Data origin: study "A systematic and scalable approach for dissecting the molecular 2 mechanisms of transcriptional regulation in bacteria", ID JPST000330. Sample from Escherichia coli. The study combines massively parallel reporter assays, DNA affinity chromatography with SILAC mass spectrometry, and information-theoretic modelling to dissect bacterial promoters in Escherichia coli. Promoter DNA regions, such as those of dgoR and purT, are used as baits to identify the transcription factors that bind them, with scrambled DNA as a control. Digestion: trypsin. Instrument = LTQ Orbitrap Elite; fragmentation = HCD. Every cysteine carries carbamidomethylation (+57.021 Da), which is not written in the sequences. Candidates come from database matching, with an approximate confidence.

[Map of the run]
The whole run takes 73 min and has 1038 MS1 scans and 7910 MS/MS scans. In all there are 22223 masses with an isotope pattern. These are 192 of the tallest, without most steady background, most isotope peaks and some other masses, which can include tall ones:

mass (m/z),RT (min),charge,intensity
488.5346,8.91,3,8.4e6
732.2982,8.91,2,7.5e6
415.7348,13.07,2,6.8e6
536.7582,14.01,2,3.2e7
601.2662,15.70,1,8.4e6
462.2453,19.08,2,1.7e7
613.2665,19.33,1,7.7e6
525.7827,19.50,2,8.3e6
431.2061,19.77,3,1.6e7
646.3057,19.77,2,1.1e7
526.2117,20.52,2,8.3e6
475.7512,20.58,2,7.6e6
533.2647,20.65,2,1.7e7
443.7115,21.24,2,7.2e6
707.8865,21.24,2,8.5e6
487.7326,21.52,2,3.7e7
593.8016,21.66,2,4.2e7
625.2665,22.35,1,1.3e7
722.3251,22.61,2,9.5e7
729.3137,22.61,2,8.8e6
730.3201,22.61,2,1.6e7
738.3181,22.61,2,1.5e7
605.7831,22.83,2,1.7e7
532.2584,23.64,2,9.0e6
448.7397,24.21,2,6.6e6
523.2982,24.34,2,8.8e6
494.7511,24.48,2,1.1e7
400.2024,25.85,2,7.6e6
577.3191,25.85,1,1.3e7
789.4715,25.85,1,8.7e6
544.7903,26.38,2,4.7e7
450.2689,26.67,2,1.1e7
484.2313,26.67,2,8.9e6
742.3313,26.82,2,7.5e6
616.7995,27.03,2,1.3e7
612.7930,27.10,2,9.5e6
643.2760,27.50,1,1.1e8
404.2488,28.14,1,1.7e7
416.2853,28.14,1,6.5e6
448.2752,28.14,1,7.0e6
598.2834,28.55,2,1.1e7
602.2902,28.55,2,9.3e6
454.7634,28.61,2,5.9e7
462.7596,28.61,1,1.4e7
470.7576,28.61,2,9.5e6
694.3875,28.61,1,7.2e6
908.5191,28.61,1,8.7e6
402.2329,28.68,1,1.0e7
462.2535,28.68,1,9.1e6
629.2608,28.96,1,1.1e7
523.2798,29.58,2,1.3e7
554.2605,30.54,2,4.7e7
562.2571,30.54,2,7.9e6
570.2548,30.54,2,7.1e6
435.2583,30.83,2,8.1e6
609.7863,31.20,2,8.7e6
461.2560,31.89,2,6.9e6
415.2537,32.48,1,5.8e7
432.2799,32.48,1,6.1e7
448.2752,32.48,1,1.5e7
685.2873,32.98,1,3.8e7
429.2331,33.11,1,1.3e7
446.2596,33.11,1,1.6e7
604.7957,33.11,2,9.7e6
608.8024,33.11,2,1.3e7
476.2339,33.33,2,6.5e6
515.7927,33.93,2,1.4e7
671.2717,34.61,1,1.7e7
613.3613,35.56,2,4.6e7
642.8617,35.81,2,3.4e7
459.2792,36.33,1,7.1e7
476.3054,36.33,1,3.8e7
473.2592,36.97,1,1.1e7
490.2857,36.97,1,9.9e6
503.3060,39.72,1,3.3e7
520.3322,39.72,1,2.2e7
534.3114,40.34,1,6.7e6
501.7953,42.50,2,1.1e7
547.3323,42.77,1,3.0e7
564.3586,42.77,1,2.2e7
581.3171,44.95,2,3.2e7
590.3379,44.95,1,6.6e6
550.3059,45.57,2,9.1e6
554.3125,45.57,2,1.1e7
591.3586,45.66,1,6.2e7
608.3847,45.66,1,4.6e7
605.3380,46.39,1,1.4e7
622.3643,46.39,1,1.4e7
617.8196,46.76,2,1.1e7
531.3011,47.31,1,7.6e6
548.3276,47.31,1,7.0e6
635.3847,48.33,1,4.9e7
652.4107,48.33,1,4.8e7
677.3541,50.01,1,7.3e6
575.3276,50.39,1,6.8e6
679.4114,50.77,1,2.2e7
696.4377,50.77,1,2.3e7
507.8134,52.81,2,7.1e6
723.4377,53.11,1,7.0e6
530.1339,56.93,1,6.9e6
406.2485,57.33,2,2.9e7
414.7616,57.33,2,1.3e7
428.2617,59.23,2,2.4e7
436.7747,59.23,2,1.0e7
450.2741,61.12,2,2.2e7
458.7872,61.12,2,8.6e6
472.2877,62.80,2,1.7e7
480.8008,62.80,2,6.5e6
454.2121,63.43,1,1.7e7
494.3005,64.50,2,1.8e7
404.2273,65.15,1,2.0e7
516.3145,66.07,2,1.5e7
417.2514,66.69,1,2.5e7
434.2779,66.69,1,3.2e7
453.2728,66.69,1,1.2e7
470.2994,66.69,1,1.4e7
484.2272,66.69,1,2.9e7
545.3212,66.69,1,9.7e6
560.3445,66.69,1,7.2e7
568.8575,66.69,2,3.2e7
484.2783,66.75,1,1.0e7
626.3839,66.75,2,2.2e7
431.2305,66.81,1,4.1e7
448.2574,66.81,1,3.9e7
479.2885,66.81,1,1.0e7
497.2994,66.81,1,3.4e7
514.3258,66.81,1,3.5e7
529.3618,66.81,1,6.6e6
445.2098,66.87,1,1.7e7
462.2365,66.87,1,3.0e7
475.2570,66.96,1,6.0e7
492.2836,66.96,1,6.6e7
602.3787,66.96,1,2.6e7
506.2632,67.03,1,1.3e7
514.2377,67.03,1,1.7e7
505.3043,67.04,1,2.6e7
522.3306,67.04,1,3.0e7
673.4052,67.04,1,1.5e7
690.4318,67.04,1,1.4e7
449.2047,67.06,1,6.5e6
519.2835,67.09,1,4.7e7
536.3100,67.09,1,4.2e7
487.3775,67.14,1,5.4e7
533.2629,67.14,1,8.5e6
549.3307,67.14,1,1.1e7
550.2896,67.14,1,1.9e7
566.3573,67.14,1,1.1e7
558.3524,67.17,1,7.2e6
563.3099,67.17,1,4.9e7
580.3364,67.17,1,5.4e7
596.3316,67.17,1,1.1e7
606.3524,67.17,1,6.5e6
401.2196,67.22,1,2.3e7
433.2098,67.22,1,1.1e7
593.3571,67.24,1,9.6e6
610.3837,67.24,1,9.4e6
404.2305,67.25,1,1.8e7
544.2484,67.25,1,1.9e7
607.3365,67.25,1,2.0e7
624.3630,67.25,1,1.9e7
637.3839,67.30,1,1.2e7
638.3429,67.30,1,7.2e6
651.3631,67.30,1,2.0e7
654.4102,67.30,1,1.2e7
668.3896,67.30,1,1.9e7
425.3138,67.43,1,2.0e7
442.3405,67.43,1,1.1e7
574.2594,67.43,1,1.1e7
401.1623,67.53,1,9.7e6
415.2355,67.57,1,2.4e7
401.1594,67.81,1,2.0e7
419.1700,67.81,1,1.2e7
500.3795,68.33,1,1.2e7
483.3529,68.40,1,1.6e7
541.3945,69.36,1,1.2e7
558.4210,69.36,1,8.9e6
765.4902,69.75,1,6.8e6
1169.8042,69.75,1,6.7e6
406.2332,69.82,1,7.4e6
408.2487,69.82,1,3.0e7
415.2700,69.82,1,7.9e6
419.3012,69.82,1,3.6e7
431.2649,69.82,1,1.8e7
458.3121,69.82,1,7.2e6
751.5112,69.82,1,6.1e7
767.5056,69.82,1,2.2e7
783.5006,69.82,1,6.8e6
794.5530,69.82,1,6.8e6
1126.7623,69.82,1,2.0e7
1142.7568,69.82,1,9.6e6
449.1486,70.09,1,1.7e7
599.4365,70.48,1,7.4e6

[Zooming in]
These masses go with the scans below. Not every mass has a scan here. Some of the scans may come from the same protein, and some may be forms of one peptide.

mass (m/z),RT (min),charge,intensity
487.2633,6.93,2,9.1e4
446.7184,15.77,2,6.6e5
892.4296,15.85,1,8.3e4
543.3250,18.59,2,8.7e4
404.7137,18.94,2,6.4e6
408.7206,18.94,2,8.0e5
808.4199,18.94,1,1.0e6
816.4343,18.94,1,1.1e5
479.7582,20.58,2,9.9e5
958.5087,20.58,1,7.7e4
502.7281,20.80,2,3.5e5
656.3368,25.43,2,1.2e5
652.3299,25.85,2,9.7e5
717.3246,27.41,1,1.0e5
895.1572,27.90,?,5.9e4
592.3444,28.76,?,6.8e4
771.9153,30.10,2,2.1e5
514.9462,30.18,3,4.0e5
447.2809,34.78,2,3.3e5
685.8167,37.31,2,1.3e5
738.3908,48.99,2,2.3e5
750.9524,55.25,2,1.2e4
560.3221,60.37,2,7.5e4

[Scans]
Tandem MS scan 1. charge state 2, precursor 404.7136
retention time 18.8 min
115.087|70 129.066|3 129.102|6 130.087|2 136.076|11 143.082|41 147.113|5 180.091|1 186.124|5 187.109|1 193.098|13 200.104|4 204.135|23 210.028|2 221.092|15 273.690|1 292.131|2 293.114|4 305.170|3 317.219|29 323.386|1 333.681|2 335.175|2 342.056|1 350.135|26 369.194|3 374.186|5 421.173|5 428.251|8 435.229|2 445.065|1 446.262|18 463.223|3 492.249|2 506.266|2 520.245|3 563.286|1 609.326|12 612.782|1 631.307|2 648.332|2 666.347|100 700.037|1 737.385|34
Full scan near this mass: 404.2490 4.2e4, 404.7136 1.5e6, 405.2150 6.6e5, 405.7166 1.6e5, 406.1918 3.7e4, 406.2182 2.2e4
Candidates, best first:
  AAGYELGK, 0.99
Source protein: Enolase (eno, P0A6Q1)
Matched peaks:
| m/z | ion |
|---|---|
| 147.113 | y1 |
| 204.135 | y2 |
| 317.219 | y3 |
| 446.262 | y4 |
| 609.326 | y5 |
| 305.170 | y5++ |
| 666.347 | y6 |
| 333.681 | y6++ |
| 737.385 | y7 |
| 369.194 | y7++ |
| 143.082 | b2 |
| 200.104 | b3 |
| 129.102 | y1-H2O |
| 130.087 | y1-NH3 |
| 186.124 | y2-H2O |
| 187.109 | y2-NH3 |
| 428.251 | y4-H2O |
| 648.332 | y6-H2O |
| 115.087 | a2 |
| 129.066 | int AG |
| 193.098 | int GY-CO |
| 221.092 | int GY |
| 292.131 | int AGY |
| 293.114 | int YE |
| 350.135 | int GYE |
| 421.173 | int AGYE |
| 463.223 | int GYEL |
| 136.076 | immonium Y |

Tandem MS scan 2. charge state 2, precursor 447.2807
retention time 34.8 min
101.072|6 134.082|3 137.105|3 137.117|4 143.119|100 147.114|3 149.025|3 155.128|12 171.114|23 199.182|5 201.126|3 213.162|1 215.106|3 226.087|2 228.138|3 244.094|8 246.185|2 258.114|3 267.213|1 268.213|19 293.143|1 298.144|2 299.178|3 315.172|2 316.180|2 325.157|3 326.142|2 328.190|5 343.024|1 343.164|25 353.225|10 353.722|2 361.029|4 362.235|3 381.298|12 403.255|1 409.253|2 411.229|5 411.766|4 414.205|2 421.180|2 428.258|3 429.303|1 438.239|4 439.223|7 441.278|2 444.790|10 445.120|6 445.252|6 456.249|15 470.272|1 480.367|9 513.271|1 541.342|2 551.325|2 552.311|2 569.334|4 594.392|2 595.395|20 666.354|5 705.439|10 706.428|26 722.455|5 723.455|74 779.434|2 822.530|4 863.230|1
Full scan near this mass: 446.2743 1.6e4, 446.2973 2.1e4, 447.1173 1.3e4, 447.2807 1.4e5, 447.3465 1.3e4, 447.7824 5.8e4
Candidates, best first:
  AVQDVILK(+8), 0.99
Source protein: Bifunctional aldehyde-alcohol dehydrogenase AdhE (adhE, P0A9Q8)
Matched peaks:
| m/z | ion |
|---|---|
| 155.128 | y1 |
| 268.213 | y2 |
| 381.298 | y3 |
| 480.367 | y4 |
| 595.395 | y5 |
| 723.455 | y6 |
| 362.235 | y6++ |
| 822.530 | y7 |
| 411.766 | y7++ |
| 171.114 | b2 |
| 299.178 | b3 |
| 414.205 | b4 |
| 513.271 | b5 |
| 137.117 | y1-H2O |
| 705.439 | y6-H2O |
| 706.428 | y6-NH3 |
| 353.225 | y6-H2O++ |
| 403.255 | y7-NH3++ |
| 143.119 | a2 |
| 213.162 | int VI |
| 215.106 | int DV |
| 228.138 | int VQ |
| 244.094 | int QD |
| 328.190 | int DVI |
| 343.164 | int VQD |
| 441.278 | int DVIL |
| 456.249 | int QDVI |
| 101.072 | immonium Q |
| 353.722 | y6-H2O++ iso1 |

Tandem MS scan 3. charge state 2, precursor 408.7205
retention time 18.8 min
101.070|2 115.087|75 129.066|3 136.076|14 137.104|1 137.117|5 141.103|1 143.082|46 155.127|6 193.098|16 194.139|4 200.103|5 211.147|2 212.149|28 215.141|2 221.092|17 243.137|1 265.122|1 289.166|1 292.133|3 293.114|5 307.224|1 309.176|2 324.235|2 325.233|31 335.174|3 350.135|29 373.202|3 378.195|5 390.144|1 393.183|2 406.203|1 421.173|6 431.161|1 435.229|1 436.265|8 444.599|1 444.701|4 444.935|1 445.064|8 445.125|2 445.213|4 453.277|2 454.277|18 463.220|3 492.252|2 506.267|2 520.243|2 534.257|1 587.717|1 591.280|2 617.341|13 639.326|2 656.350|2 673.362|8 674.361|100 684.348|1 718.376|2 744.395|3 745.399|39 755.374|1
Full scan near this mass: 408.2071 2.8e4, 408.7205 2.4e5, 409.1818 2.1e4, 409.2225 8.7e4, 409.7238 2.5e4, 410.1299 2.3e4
Against scan 1, this peptide measures about 8.01 Da heavier. Shared peaks include that scan's b2 and b3. Moved by the same mass: that scan's y1 to 155.127, y2 to 212.149, y3 to 325.233, y4 to 454.277, y5 to 617.341.
Candidates, best first:
  AAGYELGK(+8), 0.99
Source protein: Enolase (eno, P0A6Q1)
Matched peaks:
| m/z | ion |
|---|---|
| 155.127 | y1 |
| 212.149 | y2 |
| 325.233 | y3 |
| 454.277 | y4 |
| 617.341 | y5 |
| 309.176 | y5++ |
| 674.361 | y6 |
| 745.399 | y7 |
| 373.202 | y7++ |
| 143.082 | b2 |
| 200.103 | b3 |
| 137.117 | y1-H2O |
| 194.139 | y2-H2O |
| 307.224 | y3-H2O |
| 436.265 | y4-H2O |
| 656.350 | y6-H2O |
| 115.087 | a2 |
| 101.070 | int AG-CO |
| 129.066 | int AG |
| 193.098 | int GY-CO |
| 215.141 | int EL-CO |
| 221.092 | int GY |
| 243.137 | int EL |
| 265.122 | int YE-CO |
| 292.133 | int AGY |
| 293.114 | int YE |
| 350.135 | int GYE |
| 406.203 | int YEL |
| 421.173 | int AGYE |
| 463.220 | int GYEL |
| 136.076 | immonium Y |

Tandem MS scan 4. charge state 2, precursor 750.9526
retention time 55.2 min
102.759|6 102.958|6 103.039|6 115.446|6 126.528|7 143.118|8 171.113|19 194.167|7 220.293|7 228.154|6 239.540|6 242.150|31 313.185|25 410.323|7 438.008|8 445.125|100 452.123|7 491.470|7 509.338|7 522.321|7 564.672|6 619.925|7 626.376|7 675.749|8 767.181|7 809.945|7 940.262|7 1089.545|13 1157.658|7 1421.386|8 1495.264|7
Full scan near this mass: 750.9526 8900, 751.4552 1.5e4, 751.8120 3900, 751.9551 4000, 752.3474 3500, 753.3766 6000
Candidates, best first:
  AVAAVNGPIAQALIGK(+8), 0.90
Source protein: Enolase (eno, P0A6Q1)
Matched peaks:
| m/z | ion |
|---|---|
| 509.338 | y5 |
| 171.113 | b2 |
| 242.150 | b3 |
| 313.185 | b4 |
| 143.118 | a2 |

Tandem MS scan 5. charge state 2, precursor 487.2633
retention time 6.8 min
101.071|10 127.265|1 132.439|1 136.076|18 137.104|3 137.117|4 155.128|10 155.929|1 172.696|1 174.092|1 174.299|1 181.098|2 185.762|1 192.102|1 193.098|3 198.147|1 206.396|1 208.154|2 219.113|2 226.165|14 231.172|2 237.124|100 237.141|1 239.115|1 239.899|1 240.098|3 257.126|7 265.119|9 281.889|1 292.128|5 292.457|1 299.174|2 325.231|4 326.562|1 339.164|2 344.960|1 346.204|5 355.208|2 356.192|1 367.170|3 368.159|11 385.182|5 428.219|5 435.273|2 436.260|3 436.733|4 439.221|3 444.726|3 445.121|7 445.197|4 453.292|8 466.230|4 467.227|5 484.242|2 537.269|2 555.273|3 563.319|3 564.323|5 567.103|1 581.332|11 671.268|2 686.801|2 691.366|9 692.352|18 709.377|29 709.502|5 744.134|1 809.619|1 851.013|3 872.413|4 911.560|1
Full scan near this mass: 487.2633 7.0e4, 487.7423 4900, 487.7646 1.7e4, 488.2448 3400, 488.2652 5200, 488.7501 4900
Candidates, best first:
  TYQQQVAK(+8), 0.99
Source protein: Serine hydroxymethyltransferase (glyA, Q8XA55)
Matched peaks:
| m/z | ion |
|---|---|
| 155.128 | y1 |
| 226.165 | y2 |
| 325.231 | y3 |
| 453.292 | y4 |
| 355.208 | y6++ |
| 265.119 | b2 |
| 137.117 | y1-H2O |
| 208.154 | y2-H2O |
| 436.260 | y4-NH3 |
| 564.323 | y5-NH3 |
| 237.124 | a2 |
| 257.126 | int QQ |
| 292.128 | int YQ |
| 299.174 | int QVA |
| 356.192 | int QQV |
| 385.182 | int QQQ |
| 101.071 | immonium Q |
| 136.076 | immonium Y |

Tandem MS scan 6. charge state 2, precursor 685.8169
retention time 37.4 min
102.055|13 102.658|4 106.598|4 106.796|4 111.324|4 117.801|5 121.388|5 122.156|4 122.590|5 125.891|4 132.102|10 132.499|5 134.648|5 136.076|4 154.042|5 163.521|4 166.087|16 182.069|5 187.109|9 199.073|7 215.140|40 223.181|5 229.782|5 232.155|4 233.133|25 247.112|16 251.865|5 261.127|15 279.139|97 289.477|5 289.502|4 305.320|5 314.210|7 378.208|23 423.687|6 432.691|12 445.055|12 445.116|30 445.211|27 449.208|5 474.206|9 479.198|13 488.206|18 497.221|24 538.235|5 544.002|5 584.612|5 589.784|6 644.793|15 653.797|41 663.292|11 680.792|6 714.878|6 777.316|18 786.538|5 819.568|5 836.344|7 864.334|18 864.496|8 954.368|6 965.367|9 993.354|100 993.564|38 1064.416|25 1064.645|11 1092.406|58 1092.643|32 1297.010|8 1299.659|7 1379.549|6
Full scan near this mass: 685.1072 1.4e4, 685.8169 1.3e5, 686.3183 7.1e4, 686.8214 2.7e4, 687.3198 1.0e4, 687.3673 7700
Candidates, best first:
  EYRDVNSEVM(ox)L, 0.99
Source protein: Xylose operon regulatory protein (xylR, P0ACI5)
Matched peaks:
| m/z | ion |
|---|---|
| 132.102 | y1 |
| 279.139 | y2 |
| 378.208 | y3 |
| 449.208 | b3 |
| 663.292 | b5 |
| 432.691 | b7++ |
| 497.221 | b8++ |
| 215.140 | y2-CH4SO |
| 261.127 | y2-H2O |
| 314.210 | y3-CH4SO |
| 423.687 | b7-H2O++ |
| 488.206 | b8-H2O++ |
| 538.235 | b9-NH3++ |
| 102.055 | a1 |
| 136.076 | immonium Y |

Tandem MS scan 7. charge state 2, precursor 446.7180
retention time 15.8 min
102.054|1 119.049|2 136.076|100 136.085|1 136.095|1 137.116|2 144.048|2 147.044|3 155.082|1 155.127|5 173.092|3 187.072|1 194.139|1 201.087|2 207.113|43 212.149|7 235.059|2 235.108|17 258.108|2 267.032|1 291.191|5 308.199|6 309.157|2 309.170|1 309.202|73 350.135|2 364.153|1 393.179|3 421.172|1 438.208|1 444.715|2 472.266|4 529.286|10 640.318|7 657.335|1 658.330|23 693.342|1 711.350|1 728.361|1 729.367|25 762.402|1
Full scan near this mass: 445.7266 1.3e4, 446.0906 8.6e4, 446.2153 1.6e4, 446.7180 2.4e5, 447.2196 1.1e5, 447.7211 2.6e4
Candidates, best first:
  YAEGYPGK(+8), 0.99
Source protein: Serine hydroxymethyltransferase (glyA, Q8XA55)
Matched peaks:
| m/z | ion |
|---|---|
| 155.127 | y1 |
| 212.149 | y2 |
| 309.202 | y3 |
| 472.266 | y4 |
| 529.286 | y5 |
| 658.330 | y6 |
| 729.367 | y7 |
| 235.108 | b2 |
| 364.153 | b3 |
| 421.172 | b4 |
| 137.116 | y1-H2O |
| 194.139 | y2-H2O |
| 291.191 | y3-H2O |
| 640.318 | y6-H2O |
| 711.350 | y7-H2O |
| 207.113 | a2 |
| 393.179 | a4 |
| 438.208 | precursor-NH3++ |
| 155.082 | int PG |
| 173.092 | int AE-CO |
| 187.072 | int EG |
| 201.087 | int AE |
| 258.108 | int AEG |
| 350.135 | int EGY |
| 102.054 | immonium E |
| 136.076 | immonium Y |

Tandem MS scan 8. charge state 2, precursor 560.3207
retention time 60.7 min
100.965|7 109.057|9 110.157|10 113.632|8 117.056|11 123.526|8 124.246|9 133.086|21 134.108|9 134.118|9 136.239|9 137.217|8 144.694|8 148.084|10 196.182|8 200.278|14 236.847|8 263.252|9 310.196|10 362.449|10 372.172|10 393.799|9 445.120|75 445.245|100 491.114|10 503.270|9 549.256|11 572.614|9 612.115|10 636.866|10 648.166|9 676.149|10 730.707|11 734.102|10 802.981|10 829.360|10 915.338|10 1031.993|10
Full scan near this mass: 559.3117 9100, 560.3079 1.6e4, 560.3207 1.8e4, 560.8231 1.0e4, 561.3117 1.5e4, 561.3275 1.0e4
Candidates, best first: not identified

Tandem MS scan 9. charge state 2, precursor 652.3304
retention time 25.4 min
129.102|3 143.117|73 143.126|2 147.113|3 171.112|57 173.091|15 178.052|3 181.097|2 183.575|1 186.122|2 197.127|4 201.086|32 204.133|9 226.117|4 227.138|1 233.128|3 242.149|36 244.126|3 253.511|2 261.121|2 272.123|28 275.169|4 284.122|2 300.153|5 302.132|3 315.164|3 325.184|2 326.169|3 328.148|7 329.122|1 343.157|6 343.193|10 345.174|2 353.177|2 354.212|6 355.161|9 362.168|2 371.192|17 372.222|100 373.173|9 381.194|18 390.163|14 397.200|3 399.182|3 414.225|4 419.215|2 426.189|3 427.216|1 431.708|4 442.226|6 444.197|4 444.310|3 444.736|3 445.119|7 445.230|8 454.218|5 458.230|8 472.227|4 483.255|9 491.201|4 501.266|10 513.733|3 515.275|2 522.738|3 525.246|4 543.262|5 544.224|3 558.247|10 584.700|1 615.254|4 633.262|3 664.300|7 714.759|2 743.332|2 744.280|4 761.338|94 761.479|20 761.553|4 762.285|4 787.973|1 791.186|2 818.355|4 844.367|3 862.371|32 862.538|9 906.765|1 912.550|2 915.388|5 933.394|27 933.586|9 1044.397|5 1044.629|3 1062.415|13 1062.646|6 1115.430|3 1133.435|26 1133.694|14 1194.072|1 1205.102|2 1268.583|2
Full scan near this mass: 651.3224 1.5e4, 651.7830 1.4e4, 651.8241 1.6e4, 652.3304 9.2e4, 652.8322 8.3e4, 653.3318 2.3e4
Candidates, best first:
  AVAEATPYEPAGK, 0.99
Source protein: PTS system fructose-specific EIIB'BC component (fruA, P20966)
Matched peaks:
| m/z | ion |
|---|---|
| 147.113 | y1 |
| 204.133 | y2 |
| 275.169 | y3 |
| 372.222 | y4 |
| 501.266 | y5 |
| 381.194 | y7++ |
| 431.708 | y8++ |
| 171.112 | b2 |
| 242.149 | b3 |
| 371.192 | b4 |
| 442.226 | b5 |
| 129.102 | y1-H2O |
| 186.122 | y2-H2O |
| 354.212 | y4-H2O |
| 483.255 | y5-H2O |
| 458.230 | y9-H2O++ |
| 353.177 | b4-H2O |
| 143.117 | a2 |
| 343.193 | a4 |
| 226.117 | int PAG |
| 272.123 | int AEA |
| 284.122 | int EAT-H2O |
| 300.153 | int VAE |
| 302.132 | int EAT |
| 355.161 | int EPAG |
| 362.168 | int TPY |
| 373.173 | int AEAT |
| 390.163 | int PYE |
| 399.182 | int EATP |
| 558.247 | int PYEPA |

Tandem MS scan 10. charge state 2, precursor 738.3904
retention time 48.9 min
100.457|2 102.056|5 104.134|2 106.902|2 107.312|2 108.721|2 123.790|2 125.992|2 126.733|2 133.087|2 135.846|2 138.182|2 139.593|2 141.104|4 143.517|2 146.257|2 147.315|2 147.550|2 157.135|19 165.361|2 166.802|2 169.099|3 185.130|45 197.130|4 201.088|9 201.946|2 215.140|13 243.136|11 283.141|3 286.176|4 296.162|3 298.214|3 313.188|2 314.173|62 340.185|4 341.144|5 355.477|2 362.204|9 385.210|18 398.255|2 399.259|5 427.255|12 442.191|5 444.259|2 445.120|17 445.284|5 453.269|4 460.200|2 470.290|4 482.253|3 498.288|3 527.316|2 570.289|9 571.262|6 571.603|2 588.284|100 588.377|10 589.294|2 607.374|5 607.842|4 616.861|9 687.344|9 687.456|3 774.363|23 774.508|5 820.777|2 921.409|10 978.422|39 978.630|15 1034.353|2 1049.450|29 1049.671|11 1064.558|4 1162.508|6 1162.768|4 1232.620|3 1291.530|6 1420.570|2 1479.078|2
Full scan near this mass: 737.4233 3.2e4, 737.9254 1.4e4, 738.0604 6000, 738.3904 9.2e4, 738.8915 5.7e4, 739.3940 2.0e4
Candidates, best first:
  IAELAGFSVPENTK, 0.99
Source protein: Bifunctional aldehyde-alcohol dehydrogenase AdhE (adhE, P0A9Q8)
Matched peaks:
| m/z | ion |
|---|---|
| 362.204 | y3 |
| 588.284 | y5 |
| 687.344 | y6 |
| 185.130 | b2 |
| 314.173 | b3 |
| 427.255 | b4 |
| 498.288 | b5 |
| 570.289 | y5-H2O |
| 571.262 | y5-NH3 |
| 296.162 | b3-H2O |
| 157.135 | a2 |
| 286.176 | a3 |
| 399.259 | a4 |
| 470.290 | a5 |
| 197.130 | int VP |
| 201.088 | int AE |
| 215.140 | int EL-CO |
| 243.136 | int EL |
| 341.144 | int PEN |
| 385.210 | int AELA |
| 442.191 | int PENT |
| 102.056 | immonium E |
| 589.294 | y5 iso1 |

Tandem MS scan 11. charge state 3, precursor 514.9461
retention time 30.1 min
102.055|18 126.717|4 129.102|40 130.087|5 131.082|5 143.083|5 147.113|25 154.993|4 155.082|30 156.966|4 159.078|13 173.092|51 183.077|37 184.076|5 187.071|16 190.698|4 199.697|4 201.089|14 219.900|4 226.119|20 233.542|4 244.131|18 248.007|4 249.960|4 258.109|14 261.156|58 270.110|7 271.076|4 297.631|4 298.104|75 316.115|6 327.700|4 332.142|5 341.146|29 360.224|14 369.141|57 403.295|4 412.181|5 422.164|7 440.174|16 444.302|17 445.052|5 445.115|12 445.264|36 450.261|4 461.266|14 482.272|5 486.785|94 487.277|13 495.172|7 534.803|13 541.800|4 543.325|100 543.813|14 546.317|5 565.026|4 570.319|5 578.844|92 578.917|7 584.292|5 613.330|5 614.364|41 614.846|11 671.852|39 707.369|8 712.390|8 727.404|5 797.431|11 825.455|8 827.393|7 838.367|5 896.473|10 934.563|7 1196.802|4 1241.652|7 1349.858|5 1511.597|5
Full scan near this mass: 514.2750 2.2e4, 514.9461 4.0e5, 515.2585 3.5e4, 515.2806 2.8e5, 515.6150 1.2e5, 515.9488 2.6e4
Candidates, best first:
  EADAALGRANITVNK, 0.99
Source protein: Serine hydroxymethyltransferase (glyA, Q8XA55)
Matched peaks:
| m/z | ion |
|---|---|
| 147.113 | y1 |
| 261.156 | y2 |
| 131.082 | y2++ |
| 360.224 | y3 |
| 461.266 | y4 |
| 486.785 | y9++ |
| 543.325 | y10++ |
| 578.844 | y11++ |
| 614.364 | y12++ |
| 201.089 | b2 |
| 316.115 | b3 |
| 129.102 | y1-H2O |
| 130.087 | y1-NH3 |
| 244.131 | y2-NH3 |
| 183.077 | b2-H2O |
| 298.104 | b3-H2O |
| 369.141 | b4-H2O |
| 440.174 | b5-H2O |
| 102.055 | a1 |
| 173.092 | a2 |
| 143.083 | int AA |
| 159.078 | int AD-CO |
| 187.071 | int AD |
| 258.109 | int ADA |

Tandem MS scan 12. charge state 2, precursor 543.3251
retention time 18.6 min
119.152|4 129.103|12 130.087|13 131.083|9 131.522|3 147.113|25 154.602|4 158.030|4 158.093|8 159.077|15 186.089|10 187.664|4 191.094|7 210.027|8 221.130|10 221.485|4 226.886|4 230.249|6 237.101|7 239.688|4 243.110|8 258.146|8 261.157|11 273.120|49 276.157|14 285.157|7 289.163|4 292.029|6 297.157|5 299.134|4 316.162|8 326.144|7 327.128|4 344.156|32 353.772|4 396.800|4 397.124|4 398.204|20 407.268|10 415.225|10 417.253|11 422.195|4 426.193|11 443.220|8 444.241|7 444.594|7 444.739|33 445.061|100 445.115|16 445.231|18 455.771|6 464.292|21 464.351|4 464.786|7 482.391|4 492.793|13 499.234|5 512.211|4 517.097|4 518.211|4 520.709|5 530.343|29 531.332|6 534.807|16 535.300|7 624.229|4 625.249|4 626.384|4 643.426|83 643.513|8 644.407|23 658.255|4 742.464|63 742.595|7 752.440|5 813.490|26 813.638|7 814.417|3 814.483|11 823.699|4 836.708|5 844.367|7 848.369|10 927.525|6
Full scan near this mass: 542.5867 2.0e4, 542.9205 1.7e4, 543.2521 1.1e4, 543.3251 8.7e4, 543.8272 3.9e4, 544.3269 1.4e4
Candidates, best first:
  TGNAVILRGGK, 0.99
Source protein: Gamma-glutamyl phosphate reductase (proA, Q8X7N4)
Matched peaks:
| m/z | ion |
|---|---|
| 147.113 | y1 |
| 261.157 | y3 |
| 417.253 | y4 |
| 530.343 | y5 |
| 643.426 | y6 |
| 407.268 | y8++ |
| 464.292 | y9++ |
| 492.793 | y10++ |
| 159.077 | b2 |
| 273.120 | b3 |
| 344.156 | b4 |
| 443.220 | b5 |
| 129.103 | y1-H2O |
| 130.087 | y1-NH3 |
| 455.771 | y9-NH3++ |
| 326.144 | b4-H2O |
| 327.128 | b4-NH3 |
| 426.193 | b5-NH3 |
| 131.083 | a2 |
| 316.162 | a4 |
| 415.225 | a5 |
| 534.807 | precursor-NH3++ |
| 243.110 | int GNA |
| 285.157 | int NAV |
| 464.786 | y9++ iso1 |
| 535.300 | precursor-NH3++ iso1 |

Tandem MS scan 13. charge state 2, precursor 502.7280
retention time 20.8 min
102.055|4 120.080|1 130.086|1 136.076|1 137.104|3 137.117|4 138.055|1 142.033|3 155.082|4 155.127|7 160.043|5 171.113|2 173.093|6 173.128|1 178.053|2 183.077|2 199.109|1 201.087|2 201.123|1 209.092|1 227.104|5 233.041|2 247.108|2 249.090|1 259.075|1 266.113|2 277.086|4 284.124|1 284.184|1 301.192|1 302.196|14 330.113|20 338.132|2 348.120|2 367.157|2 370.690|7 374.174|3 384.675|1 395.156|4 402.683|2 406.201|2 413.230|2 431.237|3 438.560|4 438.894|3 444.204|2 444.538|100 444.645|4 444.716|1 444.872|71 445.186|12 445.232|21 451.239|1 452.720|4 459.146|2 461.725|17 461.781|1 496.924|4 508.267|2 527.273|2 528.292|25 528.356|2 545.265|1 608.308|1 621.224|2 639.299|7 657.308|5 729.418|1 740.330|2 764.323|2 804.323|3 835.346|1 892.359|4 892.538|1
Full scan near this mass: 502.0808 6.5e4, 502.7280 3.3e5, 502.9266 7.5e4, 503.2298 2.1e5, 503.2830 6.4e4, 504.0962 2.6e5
Candidates, best first:
  EAM(ox)EPEFK(+8), 0.99
Source protein: Serine hydroxymethyltransferase (glyA, Q8XA55)
Matched peaks:
| m/z | ion |
|---|---|
| 155.127 | y1 |
| 302.196 | y2 |
| 431.237 | y3 |
| 528.292 | y4 |
| 402.683 | y6++ |
| 201.087 | b2 |
| 348.120 | b3 |
| 137.117 | y1-H2O |
| 284.184 | y2-H2O |
| 413.230 | y3-H2O |
| 370.690 | y6-CH4SO++ |
| 183.077 | b2-H2O |
| 284.124 | b3-CH4SO |
| 330.113 | b3-H2O |
| 459.146 | b4-H2O |
| 102.055 | a1 |
| 173.093 | a2 |
| 374.174 | int PEF |
| 120.080 | immonium F |

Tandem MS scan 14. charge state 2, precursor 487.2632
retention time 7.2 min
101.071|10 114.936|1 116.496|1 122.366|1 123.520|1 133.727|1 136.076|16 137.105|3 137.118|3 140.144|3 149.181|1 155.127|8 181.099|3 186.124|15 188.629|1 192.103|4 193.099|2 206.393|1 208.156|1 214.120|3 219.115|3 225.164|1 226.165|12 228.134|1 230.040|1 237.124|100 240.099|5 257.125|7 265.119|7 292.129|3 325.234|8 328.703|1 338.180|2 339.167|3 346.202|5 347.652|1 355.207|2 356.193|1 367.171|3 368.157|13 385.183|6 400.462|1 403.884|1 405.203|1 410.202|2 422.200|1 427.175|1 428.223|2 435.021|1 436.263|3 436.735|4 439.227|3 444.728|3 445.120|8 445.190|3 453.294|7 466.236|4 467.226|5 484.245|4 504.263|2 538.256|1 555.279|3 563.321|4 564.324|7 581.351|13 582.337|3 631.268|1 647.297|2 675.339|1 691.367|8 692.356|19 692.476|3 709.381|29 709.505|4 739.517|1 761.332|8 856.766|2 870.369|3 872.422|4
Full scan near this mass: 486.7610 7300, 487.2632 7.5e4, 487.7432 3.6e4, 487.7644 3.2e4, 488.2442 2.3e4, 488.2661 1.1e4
Same precursor as scan 5 and at about the same time. Recurring here: that scan's b2, y1, y2, y3, y4 and y6++.
Candidates, best first:
  TYQQQVAK(+8), 0.99
Source protein: Serine hydroxymethyltransferase (glyA, Q8XA55)
Matched peaks:
| m/z | ion |
|---|---|
| 155.127 | y1 |
| 226.165 | y2 |
| 325.234 | y3 |
| 453.294 | y4 |
| 581.351 | y5 |
| 355.207 | y6++ |
| 265.119 | b2 |
| 137.118 | y1-H2O |
| 208.156 | y2-H2O |
| 436.263 | y4-NH3 |
| 564.324 | y5-NH3 |
| 428.223 | y7-NH3++ |
| 237.124 | a2 |
| 228.134 | int QV |
| 257.125 | int QQ |
| 292.129 | int YQ |
| 356.193 | int QQV |
| 385.183 | int QQQ |
| 101.071 | immonium Q |
| 136.076 | immonium Y |

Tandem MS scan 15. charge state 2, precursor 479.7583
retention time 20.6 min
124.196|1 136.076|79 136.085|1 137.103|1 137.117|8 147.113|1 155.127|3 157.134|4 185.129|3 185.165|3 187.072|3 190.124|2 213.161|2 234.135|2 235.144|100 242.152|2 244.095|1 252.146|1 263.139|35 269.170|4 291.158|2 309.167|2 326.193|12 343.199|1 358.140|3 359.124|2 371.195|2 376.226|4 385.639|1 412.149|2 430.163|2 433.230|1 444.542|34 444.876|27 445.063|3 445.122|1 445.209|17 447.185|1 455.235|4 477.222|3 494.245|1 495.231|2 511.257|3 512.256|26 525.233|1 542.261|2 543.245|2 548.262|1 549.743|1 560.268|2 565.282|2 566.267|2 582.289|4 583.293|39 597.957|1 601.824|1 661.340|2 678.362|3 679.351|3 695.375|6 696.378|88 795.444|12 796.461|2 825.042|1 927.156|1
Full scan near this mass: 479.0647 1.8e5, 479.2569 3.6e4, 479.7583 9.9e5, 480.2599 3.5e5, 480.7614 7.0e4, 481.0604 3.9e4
Candidates, best first:
  YVLAGEGNK(+8), 0.99
Source protein: Enolase (eno, P0A6Q1)
Matched peaks:
| m/z | ion |
|---|---|
| 155.127 | y1 |
| 269.170 | y2 |
| 326.193 | y3 |
| 455.235 | y4 |
| 512.256 | y5 |
| 583.293 | y6 |
| 696.378 | y7 |
| 795.444 | y8 |
| 263.139 | b2 |
| 376.226 | b3 |
| 137.117 | y1-H2O |
| 252.146 | y2-NH3 |
| 309.167 | y3-NH3 |
| 494.245 | y5-H2O |
| 495.231 | y5-NH3 |
| 565.282 | y6-H2O |
| 566.267 | y6-NH3 |
| 678.362 | y7-H2O |
| 679.351 | y7-NH3 |
| 235.144 | a2 |
| 157.134 | int LA-CO |
| 185.129 | int LA |
| 185.165 | int VL-CO |
| 187.072 | int GE |
| 213.161 | int VL |
| 242.152 | int LAG |
| 244.095 | int GEG |
| 358.140 | int GEGN |
| 371.195 | int LAGE |
| 136.076 | immonium Y |
| 796.461 | y8 iso1 |

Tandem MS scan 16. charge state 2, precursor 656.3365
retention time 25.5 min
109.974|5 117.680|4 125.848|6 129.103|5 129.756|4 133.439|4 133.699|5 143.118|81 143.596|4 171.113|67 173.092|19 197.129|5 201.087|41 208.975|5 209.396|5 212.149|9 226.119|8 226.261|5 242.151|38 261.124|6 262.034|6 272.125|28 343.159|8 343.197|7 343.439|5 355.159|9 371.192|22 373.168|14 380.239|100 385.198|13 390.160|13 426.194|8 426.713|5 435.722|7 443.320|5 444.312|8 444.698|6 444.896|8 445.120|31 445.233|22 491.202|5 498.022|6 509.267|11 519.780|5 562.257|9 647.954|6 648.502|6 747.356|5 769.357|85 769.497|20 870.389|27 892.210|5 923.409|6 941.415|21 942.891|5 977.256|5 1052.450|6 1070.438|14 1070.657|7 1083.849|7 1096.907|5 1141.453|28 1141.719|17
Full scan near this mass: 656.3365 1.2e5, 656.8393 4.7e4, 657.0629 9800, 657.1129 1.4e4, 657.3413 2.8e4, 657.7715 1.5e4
Relative to scan 9, this peptide measures about 8.01 Da heavier. Shared peaks include scan 9's b2, b3 and b4. Shifted by that mass, divided by the ion's charge: that scan's y2 to 212.149, y4 to 380.239, y7++ to 385.198, y8++ to 435.722.
Candidates, best first:
  AVAEATPYEPAGK(+8), 0.99
Source protein: PTS system fructose-specific EIIB'BC component (fruA, P20966)
Matched peaks:
| m/z | ion |
|---|---|
| 212.149 | y2 |
| 380.239 | y4 |
| 385.198 | y7++ |
| 435.722 | y8++ |
| 171.113 | b2 |
| 242.151 | b3 |
| 371.192 | b4 |
| 426.713 | y8-H2O++ |
| 143.118 | a2 |
| 343.197 | a4 |
| 226.119 | int PAG |
| 272.125 | int AEA |
| 355.159 | int EPAG |
| 373.168 | int AEAT |
| 390.160 | int PYE |

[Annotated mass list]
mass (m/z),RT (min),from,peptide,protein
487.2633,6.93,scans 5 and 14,TYQQQVAK(+8),glyA
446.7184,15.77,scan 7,YAEGYPGK(+8),glyA
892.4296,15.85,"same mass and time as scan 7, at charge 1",YAEGYPGK(+8),glyA
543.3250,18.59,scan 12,TGNAVILRGGK,proA
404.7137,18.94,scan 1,AAGYELGK,eno
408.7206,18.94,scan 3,AAGYELGK(+8),eno
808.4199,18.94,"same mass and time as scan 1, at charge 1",AAGYELGK,eno
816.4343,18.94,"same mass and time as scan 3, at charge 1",AAGYELGK(+8),eno
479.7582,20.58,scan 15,YVLAGEGNK(+8),eno
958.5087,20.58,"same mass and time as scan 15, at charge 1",YVLAGEGNK(+8),eno
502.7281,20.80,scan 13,EAM(ox)EPEFK(+8),glyA
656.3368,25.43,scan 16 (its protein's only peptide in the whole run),AVAEATPYEPAGK(+8),fruA (rests on one peptide)
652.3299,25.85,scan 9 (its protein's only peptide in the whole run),AVAEATPYEPAGK,fruA (rests on one peptide)
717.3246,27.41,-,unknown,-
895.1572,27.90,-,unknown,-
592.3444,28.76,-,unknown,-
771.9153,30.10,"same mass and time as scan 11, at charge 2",EADAALGRANITVNK,glyA
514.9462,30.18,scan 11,EADAALGRANITVNK,glyA
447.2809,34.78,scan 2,AVQDVILK(+8),adhE
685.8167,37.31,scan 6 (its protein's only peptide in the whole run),EYRDVNSEVM(ox)L,xylR (rests on one peptide)
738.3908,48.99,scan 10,IAELAGFSVPENTK,adhE
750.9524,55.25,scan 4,AVAAVNGPIAQALIGK(+8),eno
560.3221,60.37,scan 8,unknown,-

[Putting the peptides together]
- Scans 1, 3, 4 and 15: 3 peptides of Enolase (eno, P0A6Q1). These scans cover residues 67-82, 232-239 and 258-266 of its 432 residues.
- Scans 2 and 10: 2 peptides of Bifunctional aldehyde-alcohol dehydrogenase AdhE (adhE, P0A9Q8). These scans cover residues 281-288 and 304-317 of its 891 residues.
- Scans 5, 7, 11, 13 and 14: 4 peptides of Serine hydroxymethyltransferase (glyA, Q8XA55). These scans cover residues 55-62, 278-293 and 332-346 of its 417 residues.